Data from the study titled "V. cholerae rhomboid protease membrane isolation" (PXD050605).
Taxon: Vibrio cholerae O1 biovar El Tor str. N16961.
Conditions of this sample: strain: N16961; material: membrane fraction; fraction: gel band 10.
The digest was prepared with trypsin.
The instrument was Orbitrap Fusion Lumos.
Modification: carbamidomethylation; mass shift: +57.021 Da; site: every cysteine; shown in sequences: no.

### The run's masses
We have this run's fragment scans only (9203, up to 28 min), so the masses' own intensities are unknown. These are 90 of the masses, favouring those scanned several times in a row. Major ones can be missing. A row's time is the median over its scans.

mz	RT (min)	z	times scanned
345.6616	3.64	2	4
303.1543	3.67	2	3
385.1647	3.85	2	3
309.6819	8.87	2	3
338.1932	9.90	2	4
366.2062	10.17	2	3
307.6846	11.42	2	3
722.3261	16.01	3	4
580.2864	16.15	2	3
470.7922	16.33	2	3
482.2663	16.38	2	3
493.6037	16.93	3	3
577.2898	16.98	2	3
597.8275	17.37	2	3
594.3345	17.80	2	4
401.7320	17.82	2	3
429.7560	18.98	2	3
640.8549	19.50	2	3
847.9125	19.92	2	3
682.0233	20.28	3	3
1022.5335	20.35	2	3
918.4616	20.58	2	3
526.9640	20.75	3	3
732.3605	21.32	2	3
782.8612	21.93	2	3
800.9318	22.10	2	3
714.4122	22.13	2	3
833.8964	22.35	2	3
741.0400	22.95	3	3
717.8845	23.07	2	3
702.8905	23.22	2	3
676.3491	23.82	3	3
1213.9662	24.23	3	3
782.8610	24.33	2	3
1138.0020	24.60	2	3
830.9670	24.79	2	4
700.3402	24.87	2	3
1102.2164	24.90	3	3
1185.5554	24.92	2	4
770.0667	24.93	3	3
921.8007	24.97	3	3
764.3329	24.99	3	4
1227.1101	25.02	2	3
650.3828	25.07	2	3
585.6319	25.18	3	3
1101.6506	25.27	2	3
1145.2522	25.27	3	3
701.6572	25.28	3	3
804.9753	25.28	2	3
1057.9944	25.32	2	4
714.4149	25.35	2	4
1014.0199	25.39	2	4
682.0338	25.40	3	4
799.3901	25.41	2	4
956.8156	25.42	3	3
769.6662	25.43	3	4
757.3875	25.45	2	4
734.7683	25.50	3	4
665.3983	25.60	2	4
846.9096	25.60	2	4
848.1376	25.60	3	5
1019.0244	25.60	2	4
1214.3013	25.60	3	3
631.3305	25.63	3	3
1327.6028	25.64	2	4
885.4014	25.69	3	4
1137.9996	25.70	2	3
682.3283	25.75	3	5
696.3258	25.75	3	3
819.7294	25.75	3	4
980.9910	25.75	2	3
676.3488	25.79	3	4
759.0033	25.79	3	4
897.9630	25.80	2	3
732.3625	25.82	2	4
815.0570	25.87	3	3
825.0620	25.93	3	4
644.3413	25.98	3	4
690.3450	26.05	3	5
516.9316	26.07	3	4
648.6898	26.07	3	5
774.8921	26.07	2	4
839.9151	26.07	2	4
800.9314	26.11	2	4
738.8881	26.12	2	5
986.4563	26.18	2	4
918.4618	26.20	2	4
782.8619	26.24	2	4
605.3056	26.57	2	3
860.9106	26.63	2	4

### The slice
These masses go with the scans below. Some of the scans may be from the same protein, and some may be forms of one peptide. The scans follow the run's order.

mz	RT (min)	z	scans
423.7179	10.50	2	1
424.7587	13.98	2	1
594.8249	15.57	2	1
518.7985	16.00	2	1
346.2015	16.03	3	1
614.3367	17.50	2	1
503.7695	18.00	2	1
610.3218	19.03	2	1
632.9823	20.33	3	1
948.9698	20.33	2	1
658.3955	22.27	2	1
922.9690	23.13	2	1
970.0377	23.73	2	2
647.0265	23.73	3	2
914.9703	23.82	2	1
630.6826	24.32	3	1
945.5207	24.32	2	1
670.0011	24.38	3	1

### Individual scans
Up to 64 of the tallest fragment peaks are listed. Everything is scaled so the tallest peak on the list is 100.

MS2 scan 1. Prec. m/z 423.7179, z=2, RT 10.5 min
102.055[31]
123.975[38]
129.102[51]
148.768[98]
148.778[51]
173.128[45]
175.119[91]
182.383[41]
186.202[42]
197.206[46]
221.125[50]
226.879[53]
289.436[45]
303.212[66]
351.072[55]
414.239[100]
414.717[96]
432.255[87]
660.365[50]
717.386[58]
Peak assignments: 175.119 y1, 303.212 y2, 432.255 y3, 660.365 y5, 717.386 y6, 102.055 a1, 414.717 prec-H2O++
Proposed peptides: {"EGDLEKR": "85%"}

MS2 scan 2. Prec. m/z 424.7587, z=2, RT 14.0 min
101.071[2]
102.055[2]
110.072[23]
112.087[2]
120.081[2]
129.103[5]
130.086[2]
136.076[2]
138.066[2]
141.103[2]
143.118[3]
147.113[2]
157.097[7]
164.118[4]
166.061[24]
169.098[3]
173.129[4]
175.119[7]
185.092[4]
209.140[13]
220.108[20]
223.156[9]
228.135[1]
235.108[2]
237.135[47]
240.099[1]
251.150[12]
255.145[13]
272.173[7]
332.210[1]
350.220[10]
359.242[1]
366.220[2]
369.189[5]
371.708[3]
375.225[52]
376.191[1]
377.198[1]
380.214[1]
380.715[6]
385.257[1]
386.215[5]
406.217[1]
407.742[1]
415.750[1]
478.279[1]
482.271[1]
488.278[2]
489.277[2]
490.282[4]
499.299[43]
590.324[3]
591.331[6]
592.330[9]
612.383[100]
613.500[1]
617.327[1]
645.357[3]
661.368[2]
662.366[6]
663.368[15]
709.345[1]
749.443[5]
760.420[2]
Peak assignments: 175.119 y1, 272.173 y2, 386.215 y3, 499.299 y4, 612.383 y5, 749.443 y6, 375.225 y6++, 237.135 b2, 350.220 b3, 255.145 y2-NH3, 369.189 y3-NH3, 482.271 y4-NH3, 332.210 b3-H2O, 209.140 a2, 415.750 prec-H2O++, 223.156 int(HL-CO), 228.135 int(LN), 251.150 int(HL), 478.279 int(HLLN), 110.072 Imm-H, 112.087 Imm-R-NH3
Proposed peptides: {"VHLLNPR": "80%", "VHLINPR": "15%"}
Leucine and isoleucine cannot be told apart here.

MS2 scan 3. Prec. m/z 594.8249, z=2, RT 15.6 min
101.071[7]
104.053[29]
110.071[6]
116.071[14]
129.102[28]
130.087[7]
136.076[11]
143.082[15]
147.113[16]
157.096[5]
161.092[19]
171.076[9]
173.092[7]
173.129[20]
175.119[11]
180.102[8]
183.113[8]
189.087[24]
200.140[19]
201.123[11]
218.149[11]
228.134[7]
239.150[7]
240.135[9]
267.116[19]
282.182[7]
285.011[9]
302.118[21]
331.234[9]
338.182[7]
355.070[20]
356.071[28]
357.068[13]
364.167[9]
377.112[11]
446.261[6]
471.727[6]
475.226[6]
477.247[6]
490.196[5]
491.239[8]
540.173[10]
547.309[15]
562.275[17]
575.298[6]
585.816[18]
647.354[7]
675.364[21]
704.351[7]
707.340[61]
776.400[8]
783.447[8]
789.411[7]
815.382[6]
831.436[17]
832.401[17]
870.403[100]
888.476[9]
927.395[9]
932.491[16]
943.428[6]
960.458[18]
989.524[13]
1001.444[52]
Peak assignments: 147.113 y1, 364.167 y3, 477.247 y4, 647.354 y6, 776.400 y7, 932.491 y9, 129.102 y1-H2O, 130.087 y1-NH3, 239.150 b2-H2O, 240.135 b2-NH3, 101.071 a1, 585.816 prec-H2O++
Proposed peptides: {"QKGVEAVLCGK": "90%"}
Apparently also in the isolation window: STMYCTDIAK (2+, m/z 595.26): 189.087 b2, 218.149 y2, 331.234 y3, 446.261 y4, 547.309 y5, 707.340 y6, 870.403 y7, 1001.444 y8

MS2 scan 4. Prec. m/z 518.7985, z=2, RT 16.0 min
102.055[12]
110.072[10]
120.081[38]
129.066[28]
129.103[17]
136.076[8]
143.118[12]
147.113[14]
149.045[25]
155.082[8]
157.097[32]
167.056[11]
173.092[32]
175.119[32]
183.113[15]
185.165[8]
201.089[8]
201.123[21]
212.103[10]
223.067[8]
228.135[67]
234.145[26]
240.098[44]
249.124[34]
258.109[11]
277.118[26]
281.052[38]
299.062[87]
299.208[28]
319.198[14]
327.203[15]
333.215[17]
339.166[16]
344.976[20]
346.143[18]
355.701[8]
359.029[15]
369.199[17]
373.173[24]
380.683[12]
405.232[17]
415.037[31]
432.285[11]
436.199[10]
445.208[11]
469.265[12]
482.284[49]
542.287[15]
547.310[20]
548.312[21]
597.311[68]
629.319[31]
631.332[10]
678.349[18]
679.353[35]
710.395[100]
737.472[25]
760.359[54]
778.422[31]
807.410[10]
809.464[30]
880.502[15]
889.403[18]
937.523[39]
Peak assignments: 175.119 y1, 369.199 y3, 482.284 y4, 597.311 y5, 710.395 y6, 355.701 y6++, 809.464 y7, 405.232 y7++, 880.502 y8, 937.523 y9, 469.265 y9++, 157.097 b2, 228.135 b3, 327.203 b4, 129.103 a2, 299.208 a4, 110.072 Imm-H
Proposed peptides: {"VGAVIDLGHR": "99%"}
Apparently also in the isolation window: FEMSHMVR (2+, m/z 518.74): 277.118 b2, 542.287 y4, 629.319 y5, 760.359 y6, 889.403 y7

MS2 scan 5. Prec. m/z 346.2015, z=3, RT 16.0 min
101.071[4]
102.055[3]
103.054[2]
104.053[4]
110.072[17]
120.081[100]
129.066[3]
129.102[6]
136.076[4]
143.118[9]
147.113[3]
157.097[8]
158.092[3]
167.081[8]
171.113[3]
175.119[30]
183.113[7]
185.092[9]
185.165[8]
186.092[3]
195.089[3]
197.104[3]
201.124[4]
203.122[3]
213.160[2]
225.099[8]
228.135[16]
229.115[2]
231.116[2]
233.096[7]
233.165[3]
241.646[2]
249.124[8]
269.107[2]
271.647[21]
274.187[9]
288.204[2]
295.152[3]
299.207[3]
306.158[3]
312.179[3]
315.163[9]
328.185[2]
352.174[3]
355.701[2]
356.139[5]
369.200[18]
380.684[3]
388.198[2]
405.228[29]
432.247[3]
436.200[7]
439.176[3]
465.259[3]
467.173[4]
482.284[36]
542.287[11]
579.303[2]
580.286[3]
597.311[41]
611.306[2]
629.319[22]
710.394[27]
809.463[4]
The same neutral mass as scan 4, in a different charge state and at about the same time. Recurring here: scan 4's b3, y1, y3, y4, y5, y6, y6++ and y7.
Peak assignments: 175.119 y1, 312.179 y2, 369.200 y3, 482.284 y4, 241.646 y4++, 597.311 y5, 710.394 y6, 355.701 y6++, 809.463 y7, 157.097 b2, 228.135 b3, 158.092 y1-NH3, 295.152 y2-NH3, 352.174 y3-NH3, 465.259 y4-NH3, 579.303 y5-H2O, 580.286 y5-NH3, 129.102 a2, 101.071 int(GA-CO), 129.066 int(GA), 143.118 int(AV-CO), 171.113 int(AV), 185.165 int(VI-CO), 195.089 int(GH), 213.160 int(VI), 328.185 int(VID), 110.072 Imm-H
Proposed peptides: {"VGAVIDLGHR": "99%"}

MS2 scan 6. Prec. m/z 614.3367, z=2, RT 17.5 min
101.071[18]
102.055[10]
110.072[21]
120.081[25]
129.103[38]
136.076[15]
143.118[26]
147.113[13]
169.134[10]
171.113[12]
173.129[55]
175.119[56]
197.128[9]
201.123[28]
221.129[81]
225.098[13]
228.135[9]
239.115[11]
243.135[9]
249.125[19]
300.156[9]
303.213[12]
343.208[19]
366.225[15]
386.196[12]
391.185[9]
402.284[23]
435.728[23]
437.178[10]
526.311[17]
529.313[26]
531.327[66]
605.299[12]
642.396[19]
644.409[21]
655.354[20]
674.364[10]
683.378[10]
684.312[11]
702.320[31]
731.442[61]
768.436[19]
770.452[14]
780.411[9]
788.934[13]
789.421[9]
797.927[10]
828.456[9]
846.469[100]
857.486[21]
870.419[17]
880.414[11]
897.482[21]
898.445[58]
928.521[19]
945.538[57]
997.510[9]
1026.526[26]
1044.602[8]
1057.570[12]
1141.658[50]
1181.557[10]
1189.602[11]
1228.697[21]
Peak assignments: 175.119 y1, 343.208 y3, 529.313 y5, 642.396 y6, 770.452 y7, 857.486 y8, 928.521 y9, 1057.570 y10, 171.113 b2, 300.156 b3, 143.118 a2, 101.071 Imm-Q, 102.055 Imm-E
Proposed peptides: {"GIEASQLSVPAR": "99%"}
Apparently also in the isolation window: TFQTHSPVVDSIEVKR (3+, m/z 614.99): 249.125 b2, 303.213 y2, 402.284 y3, 531.327 y4, 644.409 y5, 702.320 b6, 731.442 y6, 846.469 y7, 898.445 b8, 945.538 y8, 997.510 b9, 1044.602 y9, 1141.658 y10, 1228.697 y11

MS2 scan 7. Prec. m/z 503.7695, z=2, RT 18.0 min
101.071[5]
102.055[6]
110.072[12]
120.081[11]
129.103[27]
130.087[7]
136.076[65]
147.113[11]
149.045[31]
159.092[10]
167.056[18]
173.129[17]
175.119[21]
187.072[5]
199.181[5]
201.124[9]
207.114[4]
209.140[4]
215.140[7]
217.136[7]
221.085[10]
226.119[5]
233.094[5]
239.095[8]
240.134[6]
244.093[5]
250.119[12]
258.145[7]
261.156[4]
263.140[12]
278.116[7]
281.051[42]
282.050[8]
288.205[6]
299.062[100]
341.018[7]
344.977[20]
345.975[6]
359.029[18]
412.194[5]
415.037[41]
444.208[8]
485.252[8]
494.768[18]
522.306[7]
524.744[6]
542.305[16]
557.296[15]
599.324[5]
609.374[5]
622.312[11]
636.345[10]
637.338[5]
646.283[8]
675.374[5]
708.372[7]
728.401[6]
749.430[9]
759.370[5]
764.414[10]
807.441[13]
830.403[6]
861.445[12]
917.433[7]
Peak assignments: 175.119 y1, 288.205 y2, 522.306 y4, 636.345 y5, 749.430 y6, 861.445 y7-NH3, 101.071 a1, 494.768 prec-H2O++, 102.055 Imm-E, 136.076 Imm-Y
Proposed peptides: {"QELNAYLR": "99%"}

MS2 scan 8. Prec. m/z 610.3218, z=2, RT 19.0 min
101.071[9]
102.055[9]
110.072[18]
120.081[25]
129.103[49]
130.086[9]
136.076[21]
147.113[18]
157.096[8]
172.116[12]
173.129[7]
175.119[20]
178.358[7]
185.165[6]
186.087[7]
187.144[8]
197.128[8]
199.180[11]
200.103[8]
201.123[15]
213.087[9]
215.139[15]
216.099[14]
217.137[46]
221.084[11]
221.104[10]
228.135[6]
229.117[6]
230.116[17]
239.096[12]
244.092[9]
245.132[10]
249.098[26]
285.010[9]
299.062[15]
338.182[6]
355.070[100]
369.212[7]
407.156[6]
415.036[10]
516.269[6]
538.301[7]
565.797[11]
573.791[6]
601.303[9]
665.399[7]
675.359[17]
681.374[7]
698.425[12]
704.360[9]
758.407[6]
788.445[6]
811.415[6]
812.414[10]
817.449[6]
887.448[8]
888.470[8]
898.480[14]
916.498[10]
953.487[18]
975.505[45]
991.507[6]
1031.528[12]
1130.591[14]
Peak assignments: 147.113 y1, 704.360 y6, 817.449 y7, 888.470 y8, 975.505 y9, 245.132 b2, 129.103 y1-H2O, 130.086 y1-NH3, 217.137 a2, 101.071 Imm-Q
Proposed peptides: {"MISAINDLSQK": "99%"}

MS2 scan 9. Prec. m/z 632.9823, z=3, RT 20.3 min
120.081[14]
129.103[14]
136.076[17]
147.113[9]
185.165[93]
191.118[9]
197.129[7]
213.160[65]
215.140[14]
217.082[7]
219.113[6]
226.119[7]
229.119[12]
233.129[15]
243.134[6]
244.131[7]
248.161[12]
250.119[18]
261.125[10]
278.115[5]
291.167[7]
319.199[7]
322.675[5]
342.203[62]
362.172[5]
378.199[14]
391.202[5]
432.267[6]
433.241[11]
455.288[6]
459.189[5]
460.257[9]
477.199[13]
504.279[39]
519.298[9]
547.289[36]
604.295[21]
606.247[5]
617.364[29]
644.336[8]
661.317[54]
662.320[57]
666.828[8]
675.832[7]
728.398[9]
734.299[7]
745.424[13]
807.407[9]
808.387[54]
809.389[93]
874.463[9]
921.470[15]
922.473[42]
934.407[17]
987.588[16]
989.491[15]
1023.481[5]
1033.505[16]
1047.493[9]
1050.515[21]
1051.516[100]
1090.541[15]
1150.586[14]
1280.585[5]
Peak assignments: 147.113 y1, 248.161 y2, 319.199 y3, 433.241 y4, 504.279 y5, 617.364 y6, 745.424 y7, 874.463 y8, 989.491 y9, 1090.541 y10, 675.832 y12++, 244.131 b2, 391.202 b3, 547.289 b5, 644.336 b6, 322.675 b6++, 807.407 b7, 1023.481 b9, 1280.585 b11, 129.103 y1-H2O, 728.398 y7-NH3, 666.828 y12-H2O++, 226.119 b2-H2O, 362.172 int(PYT), 477.199 int(PYTD), 734.299 int(PYTDEQ), 120.081 Imm-F, 136.076 Imm-Y
Proposed peptides: {"DKFGVPYTDEQIANATK": "99%"}
Apparently also in the isolation window: IVEIFGPESSGK (2+, m/z 631.83): 213.160 b2, 291.167 y3, 342.203 b3, 378.199 y4, 455.288 b4, 604.295 y6, 661.317 y7, 808.387 y8, 921.470 y9, 1050.515 y10

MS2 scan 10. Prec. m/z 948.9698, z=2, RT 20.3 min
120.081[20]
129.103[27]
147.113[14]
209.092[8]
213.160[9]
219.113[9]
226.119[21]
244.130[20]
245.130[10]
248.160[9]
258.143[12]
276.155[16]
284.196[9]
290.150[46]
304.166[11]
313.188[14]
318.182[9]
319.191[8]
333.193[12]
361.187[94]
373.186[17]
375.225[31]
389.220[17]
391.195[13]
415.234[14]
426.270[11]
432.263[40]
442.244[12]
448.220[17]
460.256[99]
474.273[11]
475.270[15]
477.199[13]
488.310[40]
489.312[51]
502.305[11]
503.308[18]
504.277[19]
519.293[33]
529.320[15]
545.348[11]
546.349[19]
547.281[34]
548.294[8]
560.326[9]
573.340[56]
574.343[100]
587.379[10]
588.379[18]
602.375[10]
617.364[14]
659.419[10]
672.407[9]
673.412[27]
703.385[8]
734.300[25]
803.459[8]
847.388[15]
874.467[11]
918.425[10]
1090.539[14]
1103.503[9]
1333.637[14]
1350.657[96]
Same neutral mass as scan 9, in a different charge state and at about the same time. The peaks in common include that scan's b3, b5, y1, y2, y5, y6, y8 and y10.
Peak assignments: 147.113 y1, 248.160 y2, 504.277 y5, 617.364 y6, 874.467 y8, 1090.539 y10, 1350.657 y12, 244.130 b2, 391.195 b3, 448.220 b4, 547.281 b5, 129.103 y1-H2O, 415.234 y4-H2O, 1333.637 y12-NH3, 226.119 b2-H2O, 373.186 b3-H2O, 519.293 a5, 304.166 int(FGV), 313.188 int(QIA), 333.193 int(KFG), 432.263 int(KFGV), 477.199 int(PYTD), 734.300 int(PYTDEQ), 120.081 Imm-F
Proposed peptides: {"DKFGVPYTDEQIANATK": "99%"}

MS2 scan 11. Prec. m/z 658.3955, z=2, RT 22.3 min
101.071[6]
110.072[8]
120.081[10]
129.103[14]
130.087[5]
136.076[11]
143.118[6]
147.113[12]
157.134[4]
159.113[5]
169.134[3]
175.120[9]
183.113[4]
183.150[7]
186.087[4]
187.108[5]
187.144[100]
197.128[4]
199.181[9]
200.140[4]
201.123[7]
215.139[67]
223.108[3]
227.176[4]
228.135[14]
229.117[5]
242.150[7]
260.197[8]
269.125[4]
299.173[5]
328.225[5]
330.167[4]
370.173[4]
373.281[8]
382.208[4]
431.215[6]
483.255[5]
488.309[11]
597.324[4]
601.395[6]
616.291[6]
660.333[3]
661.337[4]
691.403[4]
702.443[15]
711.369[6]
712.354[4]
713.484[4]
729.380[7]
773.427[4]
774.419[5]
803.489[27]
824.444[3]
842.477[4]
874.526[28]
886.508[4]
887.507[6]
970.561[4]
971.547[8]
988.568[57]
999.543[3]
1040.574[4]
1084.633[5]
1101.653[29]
Peak assignments: 147.113 y1, 260.197 y2, 373.281 y3, 488.309 y4, 601.395 y5, 702.443 y6, 803.489 y7, 874.526 y8, 988.568 y9, 1101.653 y10, 215.139 b2, 328.225 b3, 129.103 y1-H2O, 130.087 y1-NH3, 970.561 y9-H2O, 971.547 y9-NH3, 1084.633 y10-NH3, 197.128 b2-H2O, 597.324 b6-NH3, 187.144 a2, 186.087 int(NA), 199.181 int(LI-CO), 200.140 int(IN-CO), 201.123 int(ID-CO), 227.176 int(LI), 228.135 int(IN), 229.117 int(ID), 299.173 int(INA), 330.167 int(TID), 431.215 int(TTID)
Proposed peptides: {"TLINATTIDIIK": "99%"}

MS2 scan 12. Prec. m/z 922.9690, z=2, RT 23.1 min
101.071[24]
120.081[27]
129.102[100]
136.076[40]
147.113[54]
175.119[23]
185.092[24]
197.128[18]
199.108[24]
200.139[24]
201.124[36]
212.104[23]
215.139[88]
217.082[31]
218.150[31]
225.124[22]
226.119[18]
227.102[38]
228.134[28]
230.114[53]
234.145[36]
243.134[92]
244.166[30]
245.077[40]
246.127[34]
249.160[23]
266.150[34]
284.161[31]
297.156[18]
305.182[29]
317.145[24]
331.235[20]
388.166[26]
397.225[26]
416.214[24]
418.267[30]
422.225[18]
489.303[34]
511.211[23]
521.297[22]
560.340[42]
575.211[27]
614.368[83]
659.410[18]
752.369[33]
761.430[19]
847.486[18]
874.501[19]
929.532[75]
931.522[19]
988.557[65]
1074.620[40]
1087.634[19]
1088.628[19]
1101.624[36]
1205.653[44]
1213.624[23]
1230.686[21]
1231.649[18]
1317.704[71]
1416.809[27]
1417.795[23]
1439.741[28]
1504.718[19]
Peak assignments: 147.113 y1, 218.150 y2, 331.235 y3, 614.368 y5, 761.430 y6, 929.532 y8, 752.369 y13++, 243.134 b2, 129.102 y1-H2O, 200.139 y2-H2O, 201.124 y2-NH3, 1439.741 y13-CH4SO, 225.124 b2-H2O, 215.139 a2, 397.225 int(PWL), 575.211 int(PESNM[Oxidation]), 120.081 Imm-F
Proposed peptides: {"ELVPESNM[Oxidation]PAFPWLAK": "99%"}

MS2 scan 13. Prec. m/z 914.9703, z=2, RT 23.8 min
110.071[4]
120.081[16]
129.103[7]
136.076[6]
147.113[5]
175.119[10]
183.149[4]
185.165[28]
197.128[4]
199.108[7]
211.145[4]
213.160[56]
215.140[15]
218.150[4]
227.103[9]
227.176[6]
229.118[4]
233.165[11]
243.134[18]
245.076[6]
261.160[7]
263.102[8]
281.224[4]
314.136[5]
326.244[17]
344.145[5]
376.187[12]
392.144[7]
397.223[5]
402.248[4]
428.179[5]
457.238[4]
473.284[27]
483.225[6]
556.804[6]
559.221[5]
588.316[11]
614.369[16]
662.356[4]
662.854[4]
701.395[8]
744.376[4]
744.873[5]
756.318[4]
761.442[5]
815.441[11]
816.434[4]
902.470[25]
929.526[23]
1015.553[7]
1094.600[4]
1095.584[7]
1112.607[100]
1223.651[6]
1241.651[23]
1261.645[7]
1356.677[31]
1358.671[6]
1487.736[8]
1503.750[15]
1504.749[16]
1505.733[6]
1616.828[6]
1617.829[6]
Relative to scan 12, the neutral mass is about 16.00 Da lighter. Recurring here: that scan's b2, y1, y2, y5, y6 and y8. Moved by the same mass, divided by the ion's charge: that scan's y13++ to 744.376.
Peak assignments: 147.113 y1, 218.150 y2, 614.369 y5, 761.442 y6, 929.526 y8, 1261.645 y11, 1487.736 y13, 744.376 y13++, 243.134 b2, 129.103 y1-H2O, 815.441 y7-NH3, 215.140 a2, 120.081 Imm-F, 744.873 y13++ 13C
Proposed peptides: {"ELVPESNMPAFPWLAK": "99%"}

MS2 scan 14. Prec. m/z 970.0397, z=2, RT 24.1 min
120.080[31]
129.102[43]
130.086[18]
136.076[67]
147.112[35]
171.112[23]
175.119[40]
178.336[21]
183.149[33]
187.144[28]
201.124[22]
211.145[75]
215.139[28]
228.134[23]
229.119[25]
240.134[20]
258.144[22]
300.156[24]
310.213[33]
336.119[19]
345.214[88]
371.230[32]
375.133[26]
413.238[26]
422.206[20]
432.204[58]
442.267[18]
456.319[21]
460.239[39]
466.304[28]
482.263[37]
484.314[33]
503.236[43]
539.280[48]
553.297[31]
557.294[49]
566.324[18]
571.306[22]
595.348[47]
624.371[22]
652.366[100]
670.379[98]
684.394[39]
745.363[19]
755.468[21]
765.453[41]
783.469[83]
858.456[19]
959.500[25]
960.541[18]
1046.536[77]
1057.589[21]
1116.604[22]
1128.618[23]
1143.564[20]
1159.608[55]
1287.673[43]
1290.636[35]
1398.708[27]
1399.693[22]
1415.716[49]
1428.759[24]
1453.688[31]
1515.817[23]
Peak assignments: 175.119 y1, 432.204 y3, 503.236 y4, 745.363 y6, 858.456 y7, 959.500 y8, 1046.536 y9, 1159.608 y10, 1287.673 y11, 1415.716 y12, 215.139 b2, 571.306 y10-H2O++, 1398.708 y12-NH3, 187.144 a2, 310.213 int(PLV)
Proposed peptides: {"TLPLVQQLSTLELAPCR": "99%"}

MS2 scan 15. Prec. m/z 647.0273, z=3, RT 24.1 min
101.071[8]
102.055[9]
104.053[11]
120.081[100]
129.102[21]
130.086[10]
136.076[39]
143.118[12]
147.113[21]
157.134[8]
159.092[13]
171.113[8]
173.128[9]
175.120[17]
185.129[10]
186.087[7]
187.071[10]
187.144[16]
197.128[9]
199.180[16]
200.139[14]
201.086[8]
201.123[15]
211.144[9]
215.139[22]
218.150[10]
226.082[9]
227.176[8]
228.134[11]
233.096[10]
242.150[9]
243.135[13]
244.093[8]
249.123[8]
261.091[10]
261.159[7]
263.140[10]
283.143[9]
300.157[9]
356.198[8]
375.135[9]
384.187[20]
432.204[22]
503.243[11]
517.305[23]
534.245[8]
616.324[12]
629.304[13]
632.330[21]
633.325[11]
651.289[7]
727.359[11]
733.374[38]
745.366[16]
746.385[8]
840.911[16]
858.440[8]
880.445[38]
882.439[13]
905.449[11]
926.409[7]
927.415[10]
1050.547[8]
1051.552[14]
The same neutral mass as scan 14, at another charge and at about the same time. The peaks in common include that scan's b2, y1, y3, y4, y6 and y7.
Peak assignments: 175.120 y1, 432.204 y3, 503.243 y4, 616.324 y5, 745.366 y6, 858.440 y7, 215.139 b2, 300.157 y5-NH3++, 727.359 y6-H2O, 197.128 b2-H2O, 187.144 a2, 101.071 Imm-Q, 102.055 Imm-E
Proposed peptides: {"TLPLVQQLSTLELAPCR": "90%"}

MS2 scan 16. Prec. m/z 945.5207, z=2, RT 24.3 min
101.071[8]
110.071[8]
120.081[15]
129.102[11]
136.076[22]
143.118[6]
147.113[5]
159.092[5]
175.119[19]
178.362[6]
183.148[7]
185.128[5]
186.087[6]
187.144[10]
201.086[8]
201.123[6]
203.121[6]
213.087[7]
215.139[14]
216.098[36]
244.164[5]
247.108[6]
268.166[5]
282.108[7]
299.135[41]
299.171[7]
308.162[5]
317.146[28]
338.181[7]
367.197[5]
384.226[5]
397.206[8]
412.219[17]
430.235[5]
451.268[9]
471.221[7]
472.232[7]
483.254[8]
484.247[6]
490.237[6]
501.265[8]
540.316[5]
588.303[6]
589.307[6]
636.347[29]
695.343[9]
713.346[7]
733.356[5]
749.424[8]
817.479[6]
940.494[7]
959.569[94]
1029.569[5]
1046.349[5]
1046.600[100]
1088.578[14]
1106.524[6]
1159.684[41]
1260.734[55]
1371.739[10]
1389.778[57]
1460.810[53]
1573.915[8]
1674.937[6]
Peak assignments: 175.119 y1, 338.181 y2, 451.268 y3, 636.347 y5, 749.424 y6, 959.569 y8, 1046.600 y9, 1159.684 y10, 1260.734 y11, 1389.778 y12, 1460.810 y13, 1674.937 y15, 216.098 b2, 317.146 b3, 430.235 b4, 501.265 b5, 1029.569 y9-NH3, 299.135 b3-H2O, 412.219 b4-H2O, 483.254 b5-H2O, 713.346 b7-H2O, 185.128 int(LA), 186.087 int(GQ), 187.144 int(TL-CO), 201.086 int(AE), 201.123 int(LS), 215.139 int(TL), 299.171 int(IGQ), 101.071 Imm-Q, 136.076 Imm-Y
Proposed peptides: {"SQTLAETLSPLIGQLYR": "99%"}

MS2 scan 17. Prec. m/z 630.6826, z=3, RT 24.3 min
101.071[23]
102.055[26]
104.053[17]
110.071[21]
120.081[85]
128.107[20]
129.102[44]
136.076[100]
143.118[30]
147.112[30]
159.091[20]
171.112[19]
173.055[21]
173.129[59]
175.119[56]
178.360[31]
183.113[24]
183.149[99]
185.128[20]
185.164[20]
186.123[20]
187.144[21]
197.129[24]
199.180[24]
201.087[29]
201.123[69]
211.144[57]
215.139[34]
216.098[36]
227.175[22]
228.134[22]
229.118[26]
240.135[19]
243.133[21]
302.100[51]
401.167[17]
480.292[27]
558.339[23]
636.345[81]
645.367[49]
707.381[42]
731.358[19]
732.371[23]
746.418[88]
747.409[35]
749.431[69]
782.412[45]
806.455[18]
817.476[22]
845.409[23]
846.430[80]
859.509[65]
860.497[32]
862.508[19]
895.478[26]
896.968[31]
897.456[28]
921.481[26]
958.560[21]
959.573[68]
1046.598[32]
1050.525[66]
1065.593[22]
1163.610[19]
Same neutral mass as scan 16, at another charge and at about the same time. The peaks in common include scan 16's b2, y1, y5, y6, y8 and y9.
Peak assignments: 175.119 y1, 636.345 y5, 749.431 y6, 862.508 y7, 959.573 y8, 480.292 y8++, 1046.598 y9, 216.098 b2, 731.358 b7, 101.071 Imm-Q, 102.055 Imm-E, 136.076 Imm-Y
Proposed peptides: {"SQTLAETLSPLIGQLYR": "99%"}

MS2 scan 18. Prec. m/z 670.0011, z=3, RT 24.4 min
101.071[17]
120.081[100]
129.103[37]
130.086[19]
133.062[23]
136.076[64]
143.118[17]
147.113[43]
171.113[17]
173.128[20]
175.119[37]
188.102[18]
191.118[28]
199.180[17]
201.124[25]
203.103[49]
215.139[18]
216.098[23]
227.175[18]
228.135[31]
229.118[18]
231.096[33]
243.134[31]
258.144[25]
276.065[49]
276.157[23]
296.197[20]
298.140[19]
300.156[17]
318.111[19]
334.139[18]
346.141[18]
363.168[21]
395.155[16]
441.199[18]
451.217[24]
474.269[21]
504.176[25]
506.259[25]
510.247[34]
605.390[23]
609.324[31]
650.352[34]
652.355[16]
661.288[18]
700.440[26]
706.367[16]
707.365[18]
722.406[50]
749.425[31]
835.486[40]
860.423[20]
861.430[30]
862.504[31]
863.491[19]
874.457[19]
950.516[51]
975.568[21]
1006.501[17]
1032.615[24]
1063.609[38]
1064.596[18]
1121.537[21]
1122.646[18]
Peak assignments: 147.113 y1, 231.096 b2, 661.288 b6, 1121.537 b10, 129.103 y1-H2O, 130.086 y1-NH3, 203.103 a2, 334.139 a3, 101.071 Imm-Q, 136.076 Imm-Y
Proposed peptides: {"TEMDAIIAYLQSLGHAM[Oxidation]K": "55%", "TEM[Oxidation]DAIIAYLQSLGHAMK": "5%"}
The doubt is over which residue is modified.

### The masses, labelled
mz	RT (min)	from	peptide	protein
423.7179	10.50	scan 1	EGDLEKR	Glyceraldehyde 3-phosphate dehydrogenase (Q9KLA3)
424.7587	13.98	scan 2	VHLLNPR (I or L uncertain)	Cytochrome c oxidase, subunit CcoO (Q9KS20)
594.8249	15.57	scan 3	QKGVEAVLCGK	Glyceraldehyde 3-phosphate dehydrogenase (Q9KLA3)
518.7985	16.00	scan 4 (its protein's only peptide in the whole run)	VGAVIDLGHR	DUF58 domain-containing protein (Q9KMZ2) (rests on one peptide)
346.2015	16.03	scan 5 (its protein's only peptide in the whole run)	VGAVIDLGHR	DUF58 domain-containing protein (Q9KMZ2) (rests on one peptide)
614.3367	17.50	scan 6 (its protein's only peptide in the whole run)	GIEASQLSVPAR	Chemotactic transducer-related protein (Q9KL53) (rests on one peptide)
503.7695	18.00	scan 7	QELNAYLR	Glyceraldehyde 3-phosphate dehydrogenase (Q9KLA3)
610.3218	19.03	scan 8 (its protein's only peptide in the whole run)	MISAINDLSQK	Methyl-accepting chemotaxis protein (Q9KKX6) (rests on one peptide)
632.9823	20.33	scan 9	DKFGVPYTDEQIANATK	Cytochrome c oxidase, subunit CcoO (Q9KS20)
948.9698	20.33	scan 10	DKFGVPYTDEQIANATK	Cytochrome c oxidase, subunit CcoO (Q9KS20)
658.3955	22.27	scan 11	TLINATTIDIIK	Glyceraldehyde 3-phosphate dehydrogenase (Q9KLA3)
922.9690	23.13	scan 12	ELVPESNM[Oxidation]PAFPWLAK	Cytochrome c oxidase, subunit CcoO (Q9KS20)
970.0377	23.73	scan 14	TLPLVQQLSTLELAPCR	Glyceraldehyde 3-phosphate dehydrogenase (Q9KLA3)
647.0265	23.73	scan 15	TLPLVQQLSTLELAPCR	Glyceraldehyde 3-phosphate dehydrogenase (Q9KLA3)
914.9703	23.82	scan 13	ELVPESNMPAFPWLAK	Cytochrome c oxidase, subunit CcoO (Q9KS20)
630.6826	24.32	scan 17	SQTLAETLSPLIGQLYR	Glyceraldehyde 3-phosphate dehydrogenase (Q9KLA3)
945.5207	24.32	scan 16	SQTLAETLSPLIGQLYR	Glyceraldehyde 3-phosphate dehydrogenase (Q9KLA3)
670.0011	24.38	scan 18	TEMDAIIAYLQSLGHAM[Oxidation]K (uncertain)	Cytochrome c oxidase, subunit CcoO (Q9KS20), if the peptide is right

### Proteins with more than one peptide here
- Scans 1, 3, 7, 11, 14, 15, 16 and 17: 6 peptides of Glyceraldehyde 3-phosphate dehydrogenase (VC_A0843, Q9KLA3). These scans cover residues 44-83, 101-117, 198-204 and 422-429 of its 509 residues.
- Scans 2, 9, 10, 12 and 13: 3 peptides of Cytochrome c oxidase, subunit CcoO (VC_1441, Q9KS20). These scans cover residues 128-150 and 167-183 of its 206 residues. Scan 18 may belong here too.